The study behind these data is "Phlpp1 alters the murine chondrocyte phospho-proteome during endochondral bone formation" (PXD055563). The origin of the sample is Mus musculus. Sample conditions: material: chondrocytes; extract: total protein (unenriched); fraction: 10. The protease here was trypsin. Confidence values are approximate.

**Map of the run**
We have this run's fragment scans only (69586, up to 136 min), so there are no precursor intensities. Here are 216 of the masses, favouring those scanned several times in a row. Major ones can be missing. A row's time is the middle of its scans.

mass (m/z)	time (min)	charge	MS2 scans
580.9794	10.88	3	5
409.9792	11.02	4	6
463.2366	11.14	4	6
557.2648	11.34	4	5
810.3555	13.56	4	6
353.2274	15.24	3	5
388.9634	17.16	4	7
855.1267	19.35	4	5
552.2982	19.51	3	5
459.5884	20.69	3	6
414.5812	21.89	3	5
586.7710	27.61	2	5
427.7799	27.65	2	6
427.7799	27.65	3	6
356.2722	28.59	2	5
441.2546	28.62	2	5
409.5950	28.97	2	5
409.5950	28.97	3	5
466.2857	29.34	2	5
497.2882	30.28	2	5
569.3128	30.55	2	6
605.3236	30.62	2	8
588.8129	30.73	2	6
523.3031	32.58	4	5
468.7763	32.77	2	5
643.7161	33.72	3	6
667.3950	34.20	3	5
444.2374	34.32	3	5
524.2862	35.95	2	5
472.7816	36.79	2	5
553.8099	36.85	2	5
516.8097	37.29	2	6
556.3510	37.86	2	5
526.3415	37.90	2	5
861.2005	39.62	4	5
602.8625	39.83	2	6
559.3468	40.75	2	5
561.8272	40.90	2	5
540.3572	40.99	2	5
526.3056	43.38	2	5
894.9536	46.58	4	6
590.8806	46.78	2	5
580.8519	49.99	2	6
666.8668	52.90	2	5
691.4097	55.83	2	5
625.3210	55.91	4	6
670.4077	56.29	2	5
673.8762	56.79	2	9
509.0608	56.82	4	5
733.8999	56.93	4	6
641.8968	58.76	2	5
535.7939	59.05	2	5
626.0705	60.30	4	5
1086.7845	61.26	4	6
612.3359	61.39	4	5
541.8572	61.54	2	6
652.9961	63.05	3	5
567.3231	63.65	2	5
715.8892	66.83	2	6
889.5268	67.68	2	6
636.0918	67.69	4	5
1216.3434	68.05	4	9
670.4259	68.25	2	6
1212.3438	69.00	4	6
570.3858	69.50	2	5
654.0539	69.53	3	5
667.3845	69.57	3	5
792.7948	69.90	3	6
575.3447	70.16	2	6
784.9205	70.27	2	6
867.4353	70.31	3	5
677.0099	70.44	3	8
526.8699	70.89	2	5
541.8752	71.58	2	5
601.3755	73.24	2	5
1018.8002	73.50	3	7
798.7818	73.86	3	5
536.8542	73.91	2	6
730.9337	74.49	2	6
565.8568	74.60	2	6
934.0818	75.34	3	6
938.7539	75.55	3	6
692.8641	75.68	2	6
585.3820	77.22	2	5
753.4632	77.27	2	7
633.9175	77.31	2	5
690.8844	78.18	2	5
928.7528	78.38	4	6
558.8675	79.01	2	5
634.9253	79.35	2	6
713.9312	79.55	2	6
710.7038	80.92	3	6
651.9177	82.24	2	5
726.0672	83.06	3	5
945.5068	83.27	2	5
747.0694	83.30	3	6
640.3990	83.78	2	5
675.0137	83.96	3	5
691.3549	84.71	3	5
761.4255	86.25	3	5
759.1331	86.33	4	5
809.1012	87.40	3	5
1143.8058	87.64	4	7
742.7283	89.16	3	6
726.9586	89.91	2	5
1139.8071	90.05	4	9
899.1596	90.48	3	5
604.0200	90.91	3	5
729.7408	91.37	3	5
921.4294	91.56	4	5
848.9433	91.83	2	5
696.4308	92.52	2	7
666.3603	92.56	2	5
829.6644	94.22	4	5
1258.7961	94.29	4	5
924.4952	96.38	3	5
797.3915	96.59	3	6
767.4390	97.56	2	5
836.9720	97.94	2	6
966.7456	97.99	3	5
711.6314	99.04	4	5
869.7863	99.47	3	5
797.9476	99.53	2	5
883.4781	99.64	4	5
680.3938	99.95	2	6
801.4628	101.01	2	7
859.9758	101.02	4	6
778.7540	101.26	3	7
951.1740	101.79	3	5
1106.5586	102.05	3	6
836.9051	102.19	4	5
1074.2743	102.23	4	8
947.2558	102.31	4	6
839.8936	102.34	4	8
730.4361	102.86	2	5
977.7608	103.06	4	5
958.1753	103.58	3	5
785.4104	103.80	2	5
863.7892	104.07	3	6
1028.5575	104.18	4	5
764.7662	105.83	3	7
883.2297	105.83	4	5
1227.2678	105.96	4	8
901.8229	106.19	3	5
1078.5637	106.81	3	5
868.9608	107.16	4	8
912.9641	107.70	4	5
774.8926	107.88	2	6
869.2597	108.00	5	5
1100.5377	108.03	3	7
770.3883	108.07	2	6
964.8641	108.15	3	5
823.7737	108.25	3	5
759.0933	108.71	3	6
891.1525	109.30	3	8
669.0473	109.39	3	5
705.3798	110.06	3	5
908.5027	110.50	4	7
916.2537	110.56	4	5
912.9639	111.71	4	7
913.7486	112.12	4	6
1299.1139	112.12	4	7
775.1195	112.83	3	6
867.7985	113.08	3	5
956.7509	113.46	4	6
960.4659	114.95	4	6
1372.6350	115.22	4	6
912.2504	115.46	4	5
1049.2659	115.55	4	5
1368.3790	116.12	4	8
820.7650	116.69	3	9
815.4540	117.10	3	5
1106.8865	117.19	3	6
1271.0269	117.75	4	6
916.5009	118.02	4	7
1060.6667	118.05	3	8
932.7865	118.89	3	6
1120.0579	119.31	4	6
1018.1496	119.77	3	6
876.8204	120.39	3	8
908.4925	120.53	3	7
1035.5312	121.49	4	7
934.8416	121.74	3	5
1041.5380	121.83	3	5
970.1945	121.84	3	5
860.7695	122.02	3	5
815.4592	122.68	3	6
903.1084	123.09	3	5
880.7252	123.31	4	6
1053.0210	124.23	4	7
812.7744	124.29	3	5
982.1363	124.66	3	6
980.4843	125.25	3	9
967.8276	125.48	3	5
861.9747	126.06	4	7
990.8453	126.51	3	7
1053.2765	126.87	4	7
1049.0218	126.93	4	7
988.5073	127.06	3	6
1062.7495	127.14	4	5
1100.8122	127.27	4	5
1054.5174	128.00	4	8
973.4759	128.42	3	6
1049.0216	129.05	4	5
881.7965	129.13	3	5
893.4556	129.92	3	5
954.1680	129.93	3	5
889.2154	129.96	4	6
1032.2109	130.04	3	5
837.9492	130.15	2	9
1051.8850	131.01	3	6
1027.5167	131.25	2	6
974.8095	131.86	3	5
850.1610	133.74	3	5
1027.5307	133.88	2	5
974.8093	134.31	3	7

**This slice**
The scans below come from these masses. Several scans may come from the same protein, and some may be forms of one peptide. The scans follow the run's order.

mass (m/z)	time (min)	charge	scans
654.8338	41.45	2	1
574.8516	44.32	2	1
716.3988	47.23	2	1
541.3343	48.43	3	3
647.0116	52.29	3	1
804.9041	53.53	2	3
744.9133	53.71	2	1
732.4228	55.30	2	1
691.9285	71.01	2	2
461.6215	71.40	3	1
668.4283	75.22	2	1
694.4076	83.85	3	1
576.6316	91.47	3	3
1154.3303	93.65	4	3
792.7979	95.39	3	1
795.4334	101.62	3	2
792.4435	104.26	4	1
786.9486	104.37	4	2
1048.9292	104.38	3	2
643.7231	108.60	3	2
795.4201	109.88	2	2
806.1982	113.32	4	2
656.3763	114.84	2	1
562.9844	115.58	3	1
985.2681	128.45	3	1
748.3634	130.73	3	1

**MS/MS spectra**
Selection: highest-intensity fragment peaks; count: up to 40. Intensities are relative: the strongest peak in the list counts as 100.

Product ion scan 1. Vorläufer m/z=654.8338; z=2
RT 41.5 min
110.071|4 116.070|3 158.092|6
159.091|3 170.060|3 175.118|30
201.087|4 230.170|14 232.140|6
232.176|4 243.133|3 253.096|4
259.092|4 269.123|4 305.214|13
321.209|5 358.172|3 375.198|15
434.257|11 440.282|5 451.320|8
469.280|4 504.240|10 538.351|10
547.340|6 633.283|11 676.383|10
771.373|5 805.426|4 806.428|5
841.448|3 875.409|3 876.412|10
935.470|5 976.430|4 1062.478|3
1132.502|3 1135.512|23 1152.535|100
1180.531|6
Labelled peaks:
175.118	y1
375.198	y3
504.240	y4
633.283	y5
875.409	y7
434.257	b1
547.340	b2
676.383	b3
805.426	b4
158.092	y1-NH3
358.172	y3-NH3
305.214	whole tag
Candidate: (+304.21)-EIEEEAER (99%)
Protein: Inner centromere protein (Incenp, Q9WU62)

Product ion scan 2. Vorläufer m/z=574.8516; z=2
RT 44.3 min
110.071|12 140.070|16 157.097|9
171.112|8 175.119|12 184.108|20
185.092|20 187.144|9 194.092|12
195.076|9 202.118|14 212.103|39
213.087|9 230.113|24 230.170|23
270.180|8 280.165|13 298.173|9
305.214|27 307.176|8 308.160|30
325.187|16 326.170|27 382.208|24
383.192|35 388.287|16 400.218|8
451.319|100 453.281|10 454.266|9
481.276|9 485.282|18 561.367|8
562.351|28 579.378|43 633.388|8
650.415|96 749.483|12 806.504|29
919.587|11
Labelled peaks:
451.319	y1
579.378	y2
650.415	y3
749.483	y4
806.504	y5
919.587	y6
230.113	b2
400.218	b4
561.367	y2-H2O
562.351	y2-NH3
633.388	y3-NH3
212.103	b2-H2O
213.087	b2-NH3
325.187	b3-H2O
326.170	b3-NH3
382.208	b4-H2O
383.192	b4-NH3
481.276	b5-H2O
202.118	a2
157.097	int. GV
171.112	int. LG
270.180	int. LGV
305.214	whole tag
Candidate: QTLGVAQK(+304.21) (99%)
Protein: Mitochondrial adenyl nucleotide antiporter SLC25A24 (Slc25a24, Q8BMD8)

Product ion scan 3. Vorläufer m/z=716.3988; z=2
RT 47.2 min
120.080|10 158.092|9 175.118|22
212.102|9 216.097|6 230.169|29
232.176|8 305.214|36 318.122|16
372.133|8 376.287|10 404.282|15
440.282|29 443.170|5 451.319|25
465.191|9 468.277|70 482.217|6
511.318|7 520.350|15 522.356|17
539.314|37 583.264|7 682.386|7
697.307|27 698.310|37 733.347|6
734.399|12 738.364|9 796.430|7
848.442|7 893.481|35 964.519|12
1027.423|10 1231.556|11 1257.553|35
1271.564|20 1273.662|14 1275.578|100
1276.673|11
Labelled peaks:
451.319	y1
522.356	y2
682.386	y3
796.430	y4
893.481	y5
964.519	y6
468.277	b1
539.314	b2
440.282	a1
511.318	a2
372.133	int. PNC(+57.02)
443.170	int. APNC(+57.02)
305.214	whole tag
Candidate: (+304.21)-YAPNC(+57.02)AK(+304.21) (99%)
Protein: PDZ and LIM domain protein 7 (Pdlim7, Q3TJD7)
Another precursor seems to contribute: (+304.21)-VTNDNTFC(+57.02)R/2 at m/z 715.85, with y1 175.118, y3 482.217, y4 583.264, y5 697.307, b4 734.399, b5 848.442, y8 1027.423

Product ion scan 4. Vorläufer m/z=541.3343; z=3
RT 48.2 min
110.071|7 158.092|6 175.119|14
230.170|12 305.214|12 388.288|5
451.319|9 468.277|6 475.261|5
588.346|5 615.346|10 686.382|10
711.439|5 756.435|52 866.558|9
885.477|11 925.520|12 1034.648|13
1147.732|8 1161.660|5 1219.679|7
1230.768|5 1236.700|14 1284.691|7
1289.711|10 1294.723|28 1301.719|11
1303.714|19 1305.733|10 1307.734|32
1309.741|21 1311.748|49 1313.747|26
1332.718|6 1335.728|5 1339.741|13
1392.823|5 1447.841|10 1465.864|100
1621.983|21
Labelled peaks:
175.119	y1
475.261	y5
588.346	y6
756.435	y8
885.477	y9
866.558	b2
1034.648	b4
1147.732	b5
158.092	y1-NH3
1230.768	b6-H2O
1621.983	parent
305.214	whole tag
Candidate: (+304.21)-K(+304.21)EPALTAAGR (99%)
Protein: Interferon regulatory factor 2-binding protein 2 (Irf2bp2, E9Q1P8)

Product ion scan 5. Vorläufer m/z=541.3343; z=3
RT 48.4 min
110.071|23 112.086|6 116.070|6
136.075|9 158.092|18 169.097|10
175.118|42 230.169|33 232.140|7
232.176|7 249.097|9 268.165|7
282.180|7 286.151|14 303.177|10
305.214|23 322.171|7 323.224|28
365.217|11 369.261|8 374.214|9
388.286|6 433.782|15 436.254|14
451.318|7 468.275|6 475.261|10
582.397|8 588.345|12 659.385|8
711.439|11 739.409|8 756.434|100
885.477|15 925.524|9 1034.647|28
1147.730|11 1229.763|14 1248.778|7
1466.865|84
The same precursor as scan 4 and at about the same time. Recurring here: scan 4's b4, b5, y1, y5, y6, y8 and y9.
Labelled peaks:
175.118	y1
232.140	y2
303.177	y3
374.214	y4
475.261	y5
588.345	y6
659.385	y7
756.434	y8
885.477	y9
369.261	b1++
433.782	b2++
1034.647	b4
1147.730	b5
1248.778	b6
158.092	y1-NH3
286.151	y3-NH3
739.409	y8-NH3
169.097	int. PA
282.180	int. PAL
112.086	imm. R-NH3
305.214	whole tag
Candidate: (+304.21)-K(+304.21)EPALTAAGR (99%)
Protein: Interferon regulatory factor 2-binding protein 2 (Irf2bp2, E9Q1P8)

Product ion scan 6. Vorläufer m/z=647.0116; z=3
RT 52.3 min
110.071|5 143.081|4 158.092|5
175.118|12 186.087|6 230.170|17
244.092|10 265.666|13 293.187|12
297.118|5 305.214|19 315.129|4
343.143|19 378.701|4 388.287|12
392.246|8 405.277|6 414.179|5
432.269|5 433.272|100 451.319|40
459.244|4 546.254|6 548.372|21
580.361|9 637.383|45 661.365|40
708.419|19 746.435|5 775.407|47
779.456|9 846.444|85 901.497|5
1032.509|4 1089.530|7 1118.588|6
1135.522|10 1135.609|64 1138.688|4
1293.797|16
Labelled peaks:
451.319	y1
580.361	y2
637.383	y3
708.419	y4
779.456	y5
433.272	b1
661.365	b3
775.407	b4
846.444	b5
1032.509	b7
1089.530	b8
405.277	a1
143.081	int. AA
158.092	int. NA-CO
186.087	int. NA
244.092	int. ADG
315.129	int. AADG
343.143	int. PMN
414.179	int. PMNA
305.214	whole tag
Candidate: (+304.21)-QPMNAADGAAAGEK(+304.21) (99%)
Protein: Amino acid transporter heavy chain SLC3A2 (Slc3a2, P10852)

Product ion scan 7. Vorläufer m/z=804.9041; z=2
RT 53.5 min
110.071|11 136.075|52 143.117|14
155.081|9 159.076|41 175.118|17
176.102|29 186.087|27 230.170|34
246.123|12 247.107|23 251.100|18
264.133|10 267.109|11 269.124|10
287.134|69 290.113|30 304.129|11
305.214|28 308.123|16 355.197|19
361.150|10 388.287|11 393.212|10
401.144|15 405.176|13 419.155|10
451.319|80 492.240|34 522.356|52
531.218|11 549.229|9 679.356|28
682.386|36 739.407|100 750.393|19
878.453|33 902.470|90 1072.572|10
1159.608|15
Labelled peaks:
451.319	y1
522.356	y2
682.386	y3
739.407	y4
902.470	y5
1072.572	y7
1159.608	y8
159.076	b2
287.134	b3
269.124	b3-H2O
186.087	int. GQ
251.100	int. YS
290.113	int. YSG-H2O
308.123	int. YSG
136.075	imm. Y
305.214	whole tag
Candidate: TGQYSGIYGC(+57.02)AK(+304.21) (99%)
Protein: Mitochondrial adenyl nucleotide antiporter SLC25A24 (Slc25a24, Q8BMD8)

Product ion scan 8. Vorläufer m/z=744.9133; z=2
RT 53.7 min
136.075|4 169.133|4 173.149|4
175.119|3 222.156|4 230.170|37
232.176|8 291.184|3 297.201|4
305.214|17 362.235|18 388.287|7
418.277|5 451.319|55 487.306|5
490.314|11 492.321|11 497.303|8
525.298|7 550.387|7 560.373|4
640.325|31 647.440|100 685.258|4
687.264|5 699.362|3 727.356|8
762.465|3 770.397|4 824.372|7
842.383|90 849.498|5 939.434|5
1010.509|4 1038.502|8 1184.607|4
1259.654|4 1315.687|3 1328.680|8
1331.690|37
Labelled peaks:
451.319	y1
550.387	y2
647.440	y3
762.465	y4
849.498	y5
362.235	b1
525.298	b2
640.325	b3
727.356	b4
842.383	b5
939.434	b6
1038.502	b7
824.372	b5-H2O
497.303	a2
699.362	a4
1010.509	a7
136.075	imm. Y
305.214	whole tag
Candidate: (+304.21)-GYDSDPVK(+304.21) (99%)
Protein: DNA topoisomerase 2-alpha (Top2a, Q01320)

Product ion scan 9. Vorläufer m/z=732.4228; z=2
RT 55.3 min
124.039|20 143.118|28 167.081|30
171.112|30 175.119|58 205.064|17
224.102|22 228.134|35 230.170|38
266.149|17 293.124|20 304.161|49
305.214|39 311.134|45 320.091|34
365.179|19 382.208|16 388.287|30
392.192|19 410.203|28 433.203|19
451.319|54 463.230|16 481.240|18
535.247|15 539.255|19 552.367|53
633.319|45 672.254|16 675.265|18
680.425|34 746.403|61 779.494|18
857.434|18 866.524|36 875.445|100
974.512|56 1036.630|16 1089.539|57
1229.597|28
Labelled peaks:
451.319	y1
552.367	y2
680.425	y3
779.494	y4
866.524	y5
1036.630	y7
224.102	b3-H2O
311.134	b4-H2O
410.203	b5-H2O
481.240	b6-H2O
305.214	whole tag
Candidate: SGPSVAVSVQTK(+304.21) (99%)
Protein: WW domain-binding protein 11 (Wbp11, Q923D5)

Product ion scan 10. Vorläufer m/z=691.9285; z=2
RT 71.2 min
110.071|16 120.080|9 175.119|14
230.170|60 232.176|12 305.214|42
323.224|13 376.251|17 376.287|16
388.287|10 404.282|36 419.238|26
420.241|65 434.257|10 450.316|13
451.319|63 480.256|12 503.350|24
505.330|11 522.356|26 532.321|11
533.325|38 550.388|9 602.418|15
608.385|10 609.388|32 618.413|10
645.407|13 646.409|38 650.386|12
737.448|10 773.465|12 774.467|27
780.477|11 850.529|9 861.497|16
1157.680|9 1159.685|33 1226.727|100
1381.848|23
Labelled peaks:
451.319	y1
522.356	y2
609.388	y3
737.448	y4
850.529	y5
420.241	b1
533.325	b2
646.409	b3
774.467	b4
861.497	b5
505.330	a2
618.413	a3
305.214	whole tag
Candidate: (+304.21)-DLLQSAK(+304.21) (99%)
Protein: Amino acid transporter heavy chain SLC3A2 (Slc3a2, P10852)

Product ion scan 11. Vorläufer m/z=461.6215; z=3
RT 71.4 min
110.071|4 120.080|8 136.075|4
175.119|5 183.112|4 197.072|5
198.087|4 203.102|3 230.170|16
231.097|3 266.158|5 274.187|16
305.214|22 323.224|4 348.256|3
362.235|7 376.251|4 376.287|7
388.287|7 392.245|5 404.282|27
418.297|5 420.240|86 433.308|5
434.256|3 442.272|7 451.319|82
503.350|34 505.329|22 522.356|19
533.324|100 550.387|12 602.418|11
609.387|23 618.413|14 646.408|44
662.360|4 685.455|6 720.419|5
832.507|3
The same neutral mass as scan 10, at another charge and at about the same time. Shared peaks include that scan's b1, b2, b3, y1, y2 and y3.
Labelled peaks:
451.319	y1
522.356	y2
609.387	y3
420.240	b1
533.324	b2
646.408	b3
433.308	y1-H2O
720.419	y4-NH3
392.245	a1
505.329	a2
618.413	a3
305.214	whole tag
Candidate: (+304.21)-DLLQSAK(+304.21) (99%)
Protein: Amino acid transporter heavy chain SLC3A2 (Slc3a2, P10852)

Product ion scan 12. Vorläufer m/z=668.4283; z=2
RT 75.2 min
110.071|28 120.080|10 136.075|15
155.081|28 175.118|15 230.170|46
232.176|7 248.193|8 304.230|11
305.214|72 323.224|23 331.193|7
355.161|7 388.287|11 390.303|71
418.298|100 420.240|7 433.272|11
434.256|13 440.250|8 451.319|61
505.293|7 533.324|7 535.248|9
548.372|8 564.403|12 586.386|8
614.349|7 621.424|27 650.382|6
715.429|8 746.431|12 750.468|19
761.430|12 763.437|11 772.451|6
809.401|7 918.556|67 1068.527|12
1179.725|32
Labelled peaks:
451.319	y1
564.403	y2
621.424	y3
750.468	y4
918.556	y6
418.298	b1
586.386	b3
715.429	b4
772.451	b5
390.303	a1
355.161	int. PAEG
305.214	whole tag
Candidate: (+304.21)-LPAEGLK(+304.21) (50%); or (+304.21)-IPAEGIK(+304.21) (45%)
I/L variants: identical fragment masses.
Protein: Aryl hydrocarbon receptor (Ahr, P30561) (or a close relative)

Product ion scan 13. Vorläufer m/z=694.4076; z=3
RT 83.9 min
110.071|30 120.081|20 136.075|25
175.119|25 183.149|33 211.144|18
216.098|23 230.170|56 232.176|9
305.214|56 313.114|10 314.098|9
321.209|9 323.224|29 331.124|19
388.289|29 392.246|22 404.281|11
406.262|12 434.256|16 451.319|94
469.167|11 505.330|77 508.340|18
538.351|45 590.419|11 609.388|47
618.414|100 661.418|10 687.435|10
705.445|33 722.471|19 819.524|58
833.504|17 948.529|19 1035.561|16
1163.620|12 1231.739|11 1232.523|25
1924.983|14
Labelled peaks:
451.319	y1
538.351	y2
609.388	y3
722.471	y4
819.524	y5
392.246	b1
505.330	b2
618.414	b3
705.445	b4
833.504	b5
948.529	b6
1035.561	b7
1163.620	b8
687.435	b4-H2O
590.419	a3
183.149	int. PL-CO
211.144	int. PL
216.098	int. SQ
313.114	int. SQD-H2O
331.124	int. SQD
305.214	whole tag
Candidate: (+304.21)-SLISQDSQVPLASK(+304.21) (99%)
Protein: Inner centromere protein (Incenp, Q9WU62)

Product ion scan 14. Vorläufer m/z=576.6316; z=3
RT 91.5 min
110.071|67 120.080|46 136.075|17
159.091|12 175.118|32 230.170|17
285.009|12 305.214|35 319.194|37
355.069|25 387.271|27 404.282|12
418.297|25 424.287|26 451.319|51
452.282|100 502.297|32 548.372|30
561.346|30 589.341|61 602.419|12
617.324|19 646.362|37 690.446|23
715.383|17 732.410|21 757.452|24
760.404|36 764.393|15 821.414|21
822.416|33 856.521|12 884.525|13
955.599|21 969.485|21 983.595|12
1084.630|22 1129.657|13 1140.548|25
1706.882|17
Labelled peaks:
175.118	y1
387.271	y3
502.297	y4
617.324	y5
764.393	y6
821.414	y7
452.282	b1
589.341	b2
646.362	b3
760.404	b4
424.287	a1
561.346	a2
732.410	a4
110.071	imm. H
120.080	imm. F
305.214	whole tag
Candidate: (+304.21)-FHGNFGFDDLVR (99%)
Protein: HCLS1-associated protein X-1 (Hax1, O35387)

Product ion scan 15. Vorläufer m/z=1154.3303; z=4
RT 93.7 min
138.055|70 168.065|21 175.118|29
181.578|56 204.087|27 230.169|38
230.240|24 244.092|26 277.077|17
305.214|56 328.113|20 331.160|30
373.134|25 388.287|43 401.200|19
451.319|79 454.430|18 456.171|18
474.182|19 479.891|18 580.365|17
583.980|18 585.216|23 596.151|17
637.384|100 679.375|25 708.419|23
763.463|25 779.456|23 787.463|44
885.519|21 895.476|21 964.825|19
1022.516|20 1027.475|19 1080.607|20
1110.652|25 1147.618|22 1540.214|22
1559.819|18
Relative to scan 6, the neutral mass is about 2675.28 Da heavier. The peaks in common include scan 6's y1, y2, y3, y4 and y5.
Labelled peaks:
451.319	y1
580.365	y2
637.384	y3
708.419	y4
779.456	y5
373.134	b3
474.182	b4
456.171	b4-H2O
585.216	b5-H2O
244.092	int. ADG
679.375	int. DMK(+304.21)
787.463	int. PEK(+304.21)Q
305.214	whole tag
Candidate: (+42.01)-SQDTEVDMK(+304.21)DVELNELEPEK(+304.21)QPMNAADGAAAGEK(+304.21) (60%)
Protein: Amino acid transporter heavy chain SLC3A2 (Slc3a2, P10852), if the peptide is right

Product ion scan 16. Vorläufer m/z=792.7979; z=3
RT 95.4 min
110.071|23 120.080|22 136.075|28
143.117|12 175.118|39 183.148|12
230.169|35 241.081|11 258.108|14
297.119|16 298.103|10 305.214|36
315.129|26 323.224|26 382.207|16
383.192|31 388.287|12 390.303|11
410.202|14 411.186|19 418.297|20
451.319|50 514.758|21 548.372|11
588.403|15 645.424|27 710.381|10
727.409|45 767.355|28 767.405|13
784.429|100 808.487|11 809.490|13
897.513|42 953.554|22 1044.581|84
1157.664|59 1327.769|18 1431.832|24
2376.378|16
Labelled peaks: no ion series assigned
Candidate: no reliable match

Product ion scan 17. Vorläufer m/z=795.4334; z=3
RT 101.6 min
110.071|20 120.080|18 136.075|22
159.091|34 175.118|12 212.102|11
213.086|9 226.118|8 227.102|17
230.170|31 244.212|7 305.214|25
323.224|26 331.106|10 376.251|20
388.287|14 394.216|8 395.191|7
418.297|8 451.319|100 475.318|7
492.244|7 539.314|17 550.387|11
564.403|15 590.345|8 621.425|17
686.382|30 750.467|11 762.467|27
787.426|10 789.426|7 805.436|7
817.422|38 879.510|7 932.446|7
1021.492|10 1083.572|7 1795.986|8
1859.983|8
Labelled peaks:
451.319	y1
550.387	y2
762.467	y4
376.251	b1
539.314	b2
686.382	b3
817.422	b4
789.426	parent-H2O+++
212.102	int. PN
213.086	int. PD
227.102	int. PE
120.080	imm. F
136.075	imm. Y
305.214	whole tag
Candidate: (+304.21)-AYFMPASPNPELPDVK(+304.21) (90%)
Protein: Vitamin D-binding protein (GC, Q3MHN5, Bos taurus), a common contaminant

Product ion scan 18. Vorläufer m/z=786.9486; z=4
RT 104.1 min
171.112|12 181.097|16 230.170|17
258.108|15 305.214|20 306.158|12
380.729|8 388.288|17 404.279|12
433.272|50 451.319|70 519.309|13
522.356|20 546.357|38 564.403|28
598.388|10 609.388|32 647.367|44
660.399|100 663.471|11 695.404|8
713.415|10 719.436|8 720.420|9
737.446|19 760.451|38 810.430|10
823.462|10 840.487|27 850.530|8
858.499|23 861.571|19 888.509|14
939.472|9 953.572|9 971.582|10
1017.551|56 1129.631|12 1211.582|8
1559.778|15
Compared with scan 11, this peptide measures about 1761.92 Da heavier. Shared peaks include that scan's y1, y2 and y3.
Labelled peaks:
451.319	y1
522.356	y2
609.388	y3
737.446	y4
850.530	y5
433.272	b1
546.357	b2
660.399	b3
858.499	b5
971.582	b6
719.436	y4-H2O
720.420	y4-NH3
840.487	b5-H2O
953.572	b6-H2O
171.112	int. LG
258.108	int. QE
695.404	int. DFK(+304.21)
810.430	int. DFK(+304.21)D
305.214	whole tag
Candidate: (+304.21)-QINPTLGSQEDFK(+304.21)DLLQSAK(+304.21) (99%)
Protein: Amino acid transporter heavy chain SLC3A2 (Slc3a2, P10852)

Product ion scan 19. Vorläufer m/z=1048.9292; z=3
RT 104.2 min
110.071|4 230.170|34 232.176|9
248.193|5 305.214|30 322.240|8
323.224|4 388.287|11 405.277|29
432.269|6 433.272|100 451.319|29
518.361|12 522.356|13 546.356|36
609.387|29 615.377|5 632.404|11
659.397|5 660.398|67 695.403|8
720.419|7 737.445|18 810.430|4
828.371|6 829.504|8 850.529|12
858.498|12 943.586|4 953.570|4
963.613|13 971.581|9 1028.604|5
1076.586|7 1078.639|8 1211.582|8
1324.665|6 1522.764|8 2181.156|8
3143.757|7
Same neutral mass as scan 18, in a different charge state and at about the same time. The peaks in common include scan 18's b3, b5, b6, y1, y2, y3, y4 and y5.
Labelled peaks:
451.319	y1
522.356	y2
609.387	y3
737.445	y4
850.529	y5
963.613	y6
1078.639	y7
829.504	y9++
433.272	b1
546.356	b2
660.398	b3
858.498	b5
971.581	b6
1028.604	b7
720.419	y4-NH3
953.570	b6-H2O
405.277	a1
518.361	a2
632.404	a3
943.586	a6
695.403	int. DFK(+304.21)
810.430	int. DFK(+304.21)D
305.214	whole tag
Candidate: (+304.21)-QINPTLGSQEDFK(+304.21)DLLQSAK(+304.21) (99%)
Protein: Amino acid transporter heavy chain SLC3A2 (Slc3a2, P10852)

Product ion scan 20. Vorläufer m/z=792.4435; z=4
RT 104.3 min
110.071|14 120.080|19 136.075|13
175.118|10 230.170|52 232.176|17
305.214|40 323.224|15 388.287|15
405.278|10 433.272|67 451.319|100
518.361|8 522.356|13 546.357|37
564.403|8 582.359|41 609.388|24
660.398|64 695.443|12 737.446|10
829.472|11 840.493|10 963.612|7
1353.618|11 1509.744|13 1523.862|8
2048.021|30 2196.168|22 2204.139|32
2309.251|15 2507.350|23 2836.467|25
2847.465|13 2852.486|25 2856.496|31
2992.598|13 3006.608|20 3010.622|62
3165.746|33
Against scan 19, this peptide measures about 21.98 Da heavier. Recurring here: scan 19's b1, b2, b3, y1, y2, y3, y4 and y6. Moved by the same mass, divided by the ion's charge: that scan's y9++ to 840.493.
Labelled peaks:
451.319	y1
522.356	y2
609.388	y3
737.446	y4
963.612	y6
840.493	y9++
2196.168	y14
2309.251	y15
2507.350	y17
433.272	b1
546.357	b2
660.398	b3
2204.139	b14
405.278	a1
518.361	a2
120.080	imm. F
305.214	whole tag
Candidate: (+304.21)-QINPTLGSQEDFK(+304.21)DLLQSAK(+304.21), carrying a sodium ion in place of a proton (+21.982 Da) at an undetermined site (90%)
Protein: Amino acid transporter heavy chain SLC3A2 (Slc3a2, P10852)

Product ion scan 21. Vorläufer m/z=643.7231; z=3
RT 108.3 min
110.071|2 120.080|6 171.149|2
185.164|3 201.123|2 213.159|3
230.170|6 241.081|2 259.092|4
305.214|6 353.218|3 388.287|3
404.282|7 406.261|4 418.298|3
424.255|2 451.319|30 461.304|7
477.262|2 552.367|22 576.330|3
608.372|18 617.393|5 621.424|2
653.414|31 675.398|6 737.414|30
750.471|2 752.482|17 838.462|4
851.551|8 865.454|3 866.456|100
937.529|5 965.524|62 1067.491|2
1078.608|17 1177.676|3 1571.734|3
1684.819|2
Labelled peaks:
451.319	y1
552.367	y2
653.414	y3
752.482	y4
851.551	y5
404.282	b1
461.304	b2
608.372	b3
737.414	b4
866.456	b5
965.524	b6
1078.608	b7
1177.676	b8
838.462	a5
937.529	a6
185.164	int. VI-CO
201.123	int. VT
213.159	int. VI
241.081	int. EE-H2O
259.092	int. EE
120.080	imm. F
305.214	whole tag
Candidate: (+304.21)-VGFEEVIVVTTK(+304.21) (99%)
Protein: Translation initiation factor eIF2B subunit gamma (Eif2b3, B1AUN2)

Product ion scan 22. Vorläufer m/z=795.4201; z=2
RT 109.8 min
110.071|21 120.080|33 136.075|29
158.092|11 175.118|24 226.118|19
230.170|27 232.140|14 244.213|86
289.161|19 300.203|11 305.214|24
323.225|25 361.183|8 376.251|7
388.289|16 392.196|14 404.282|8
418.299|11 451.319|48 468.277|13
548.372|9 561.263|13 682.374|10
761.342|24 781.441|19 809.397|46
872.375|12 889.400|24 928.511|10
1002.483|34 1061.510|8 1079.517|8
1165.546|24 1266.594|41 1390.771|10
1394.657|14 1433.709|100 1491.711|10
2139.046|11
Labelled peaks:
175.118	y1
289.161	y2
809.397	y6
468.277	b1
781.441	b4
928.511	b5
158.092	y1-NH3
120.080	imm. F
136.075	imm. Y
305.214	whole tag
Candidate: (+304.21)-YVVDFLMENR (99%)
Protein: Translation initiation factor eIF2B subunit gamma (Eif2b3, B1AUN2)

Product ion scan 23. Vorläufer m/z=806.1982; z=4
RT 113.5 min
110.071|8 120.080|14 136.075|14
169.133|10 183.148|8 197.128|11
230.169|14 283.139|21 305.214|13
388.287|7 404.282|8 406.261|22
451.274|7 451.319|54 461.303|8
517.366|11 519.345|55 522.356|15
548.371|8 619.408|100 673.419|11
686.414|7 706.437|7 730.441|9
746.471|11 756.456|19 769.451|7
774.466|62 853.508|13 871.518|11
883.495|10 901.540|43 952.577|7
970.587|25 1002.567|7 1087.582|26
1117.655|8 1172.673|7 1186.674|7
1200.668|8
Labelled peaks:
451.319	y1
522.356	y2
619.408	y3
901.540	y6
451.274	y6++
406.261	b1
519.345	b2
673.419	b4
774.466	b5
871.518	b6
970.587	b7
1117.655	b8
730.441	y4-NH3
756.456	b5-H2O
853.508	b6-H2O
952.577	b7-H2O
1186.674	b9-H2O
746.471	a5
169.133	int. PV-CO
197.128	int. PV
283.139	int. PGQ
120.080	imm. F
136.075	imm. Y
305.214	whole tag
Candidate: (+304.21)-TLPGTPVFSYGDELGLQGALPGQPAK(+304.21) (90%)
Protein: Amino acid transporter heavy chain SLC3A2 (Slc3a2, P10852)

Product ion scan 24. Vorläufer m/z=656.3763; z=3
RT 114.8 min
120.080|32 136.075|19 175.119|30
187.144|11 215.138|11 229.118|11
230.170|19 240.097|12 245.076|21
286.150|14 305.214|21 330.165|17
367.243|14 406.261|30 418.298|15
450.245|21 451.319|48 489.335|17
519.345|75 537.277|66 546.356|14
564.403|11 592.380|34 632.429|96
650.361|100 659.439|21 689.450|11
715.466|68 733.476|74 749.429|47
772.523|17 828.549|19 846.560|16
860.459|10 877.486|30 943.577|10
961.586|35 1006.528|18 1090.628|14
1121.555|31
Labelled peaks:
175.119	y1
450.245	y3
537.277	y4
650.361	y5
749.429	y6
877.486	y7
1006.528	y8
1121.555	y9
406.261	b1
519.345	b2
632.429	b3
733.476	b4
846.560	b5
961.586	b6
1090.628	b7
286.150	y2-NH3
860.459	y7-NH3
715.466	b4-H2O
828.549	b5-H2O
943.577	b6-H2O
187.144	int. LT-CO
215.138	int. LT
229.118	int. LD
245.076	int. DE
330.165	int. TLD
120.080	imm. F
305.214	whole tag
Candidate: (+304.21)-TLLTLDEQVLSFQR (99%)
Protein: Signal-induced proliferation-associated protein 1 (Sipa1, Q5DTP8)

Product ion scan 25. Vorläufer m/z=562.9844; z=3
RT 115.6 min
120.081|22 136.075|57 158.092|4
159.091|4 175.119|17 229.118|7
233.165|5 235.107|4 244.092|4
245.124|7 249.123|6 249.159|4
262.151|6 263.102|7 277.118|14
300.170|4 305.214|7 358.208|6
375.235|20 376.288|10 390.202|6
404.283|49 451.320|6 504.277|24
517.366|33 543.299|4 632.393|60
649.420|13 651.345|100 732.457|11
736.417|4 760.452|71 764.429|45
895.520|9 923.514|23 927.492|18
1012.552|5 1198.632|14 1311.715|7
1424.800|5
Labelled peaks:
175.119	y1
262.151	y2
375.235	y3
504.277	y4
651.345	y5
764.429	y6
927.492	y7
404.283	b1
517.366	b2
632.393	b3
760.452	b4
923.514	b5
158.092	y1-NH3
245.124	y2-NH3
358.208	y3-NH3
376.288	a1
732.457	a4
895.520	a5
229.118	int. LD
244.092	int. DQ
249.123	int. FE-CO
277.118	int. FE
390.202	int. IFE
120.081	imm. F
136.075	imm. Y
305.214	whole tag
Candidate: (+304.21)-VLDQYIFELSR (99%)
Protein: Vitamin D-binding protein (GC, Q3MHN5, Bos taurus), a common contaminant

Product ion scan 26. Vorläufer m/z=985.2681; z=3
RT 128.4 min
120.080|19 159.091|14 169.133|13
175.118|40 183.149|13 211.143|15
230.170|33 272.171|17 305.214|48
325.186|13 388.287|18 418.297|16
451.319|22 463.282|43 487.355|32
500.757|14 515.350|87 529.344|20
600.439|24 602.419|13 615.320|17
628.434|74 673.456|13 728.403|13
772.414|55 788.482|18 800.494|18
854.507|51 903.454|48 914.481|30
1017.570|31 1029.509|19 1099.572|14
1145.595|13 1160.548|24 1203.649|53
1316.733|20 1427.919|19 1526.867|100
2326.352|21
Labelled peaks:
175.118	y1
854.507	y7
1017.570	y8
1203.649	y9
1316.733	y10
1526.867	y12
2326.352	y17
515.350	b2
628.434	b3
1427.919	b8
487.355	a2
600.439	a3
183.149	int. LP-CO
211.143	int. LP
325.186	int. PLN
800.494	int. PVGNK(+304.21)
159.091	imm. W
305.214	whole tag
Candidate: (+304.21)-PLLPVGNK(+304.21)PLIWYPLNLLER (90%)
Protein: Translation initiation factor eIF2B subunit gamma (Eif2b3, B1AUN2)

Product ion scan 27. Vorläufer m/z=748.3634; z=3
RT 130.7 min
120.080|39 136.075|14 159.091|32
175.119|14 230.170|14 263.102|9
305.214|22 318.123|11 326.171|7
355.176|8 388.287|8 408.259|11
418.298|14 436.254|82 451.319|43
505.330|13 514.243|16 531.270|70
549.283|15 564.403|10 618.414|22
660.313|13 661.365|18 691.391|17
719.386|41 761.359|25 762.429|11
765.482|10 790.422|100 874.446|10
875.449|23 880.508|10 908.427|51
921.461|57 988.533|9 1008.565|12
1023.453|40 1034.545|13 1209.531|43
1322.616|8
Labelled peaks:
175.119	y1
531.270	y4
660.313	y5
761.359	y6
908.427	y7
1023.453	y8
1209.531	y9
1322.616	y10
436.254	b1
719.386	b3
790.422	b4
921.461	b5
1034.545	b6
318.123	y2-NH3
514.243	y4-NH3
408.259	a1
691.391	a3
762.429	a4
263.102	int. DF
326.171	int. EPV
355.176	int. PWA
120.080	imm. F
159.091	imm. W
305.214	whole tag
Candidate: (+304.21)-MPWAMIWDFTEPVC(+57.02)R (99%)
Protein: Interferon regulatory factor 2-binding protein 2 (Irf2bp2, E9Q1P8)

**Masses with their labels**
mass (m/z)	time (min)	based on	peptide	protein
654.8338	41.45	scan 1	(+304.21)-EIEEEAER	Incenp
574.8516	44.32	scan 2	QTLGVAQK(+304.21)	Slc25a24
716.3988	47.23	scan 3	(+304.21)-YAPNC(+57.02)AK(+304.21)	Pdlim7
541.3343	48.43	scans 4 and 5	(+304.21)-K(+304.21)EPALTAAGR	Irf2bp2
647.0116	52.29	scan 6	(+304.21)-QPMNAADGAAAGEK(+304.21)	Slc3a2
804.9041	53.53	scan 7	TGQYSGIYGC(+57.02)AK(+304.21)	Slc25a24
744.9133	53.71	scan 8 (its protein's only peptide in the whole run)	(+304.21)-GYDSDPVK(+304.21)	Top2a (rests on one peptide)
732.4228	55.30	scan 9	SGPSVAVSVQTK(+304.21)	Wbp11
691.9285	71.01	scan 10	(+304.21)-DLLQSAK(+304.21)	Slc3a2
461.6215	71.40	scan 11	(+304.21)-DLLQSAK(+304.21)	Slc3a2
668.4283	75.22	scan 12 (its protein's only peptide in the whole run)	(+304.21)-LPAEGLK(+304.21) (I or L uncertain)	Ahr (or a close relative) (rests on one peptide)
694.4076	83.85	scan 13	(+304.21)-SLISQDSQVPLASK(+304.21)	Incenp
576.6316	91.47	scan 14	(+304.21)-FHGNFGFDDLVR	Hax1
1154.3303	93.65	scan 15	(+42.01)-SQDTEVDMK(+304.21)DVELNELEPEK(+304.21)QPMNAADGAAAGEK(+304.21) (uncertain)	Slc3a2, if the peptide is right
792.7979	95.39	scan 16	unassigned	-
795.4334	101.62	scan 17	(+304.21)-AYFMPASPNPELPDVK(+304.21)	GC of Bos taurus, a contaminant
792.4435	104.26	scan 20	(+304.21)-QINPTLGSQEDFK(+304.21)DLLQSAK(+304.21) + a sodium ion in place of a proton (+21.982 Da) (site open)	Slc3a2
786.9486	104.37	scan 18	(+304.21)-QINPTLGSQEDFK(+304.21)DLLQSAK(+304.21)	Slc3a2
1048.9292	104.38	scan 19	(+304.21)-QINPTLGSQEDFK(+304.21)DLLQSAK(+304.21)	Slc3a2
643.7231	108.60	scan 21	(+304.21)-VGFEEVIVVTTK(+304.21)	Eif2b3
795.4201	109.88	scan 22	(+304.21)-YVVDFLMENR	Eif2b3
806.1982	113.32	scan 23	(+304.21)-TLPGTPVFSYGDELGLQGALPGQPAK(+304.21)	Slc3a2
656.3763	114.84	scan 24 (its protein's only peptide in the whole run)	(+304.21)-TLLTLDEQVLSFQR	Sipa1 (rests on one peptide)
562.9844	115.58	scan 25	(+304.21)-VLDQYIFELSR	GC of Bos taurus, a contaminant
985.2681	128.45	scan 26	(+304.21)-PLLPVGNK(+304.21)PLIWYPLNLLER	Eif2b3
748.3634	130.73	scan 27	(+304.21)-MPWAMIWDFTEPVC(+57.02)R	Irf2bp2

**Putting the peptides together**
- Scans 1 and 13: 2 peptides of Inner centromere protein (Incenp, Q9WU62). These scans cover residues 36-43 and 284-297 of its 880 residues.
- Scans 2 and 7: 2 peptides of Mitochondrial adenyl nucleotide antiporter SLC25A24 (Slc25a24, Q8BMD8). These scans cover residues 319-330 and 468-475 of its 475 residues.
- Scans 4, 5 and 27: 2 peptides of Interferon regulatory factor 2-binding protein 2 (Irf2bp2, E9Q1P8). These scans cover residues 24-38 and 309-318 of its 570 residues.
- Scans 6, 10, 11, 18, 19, 20 and 23: 4 peptides of Amino acid transporter heavy chain SLC3A2 (Slc3a2, P10852). These scans cover residues 22-35, 172-191 and 353-378 of its 526 residues. Scan 15 may belong here too.
- Scans 17 and 25: 2 peptides of Vitamin D-binding protein (GC, Q3MHN5, Bos taurus), a common contaminant. These scans cover residues 311-326 and 341-351 of its 474 residues.
- Scans 21, 22 and 26: 3 peptides of Translation initiation factor eIF2B subunit gamma (Eif2b3, B1AUN2). These scans cover residues 26-57 and 210-219 of its 452 residues.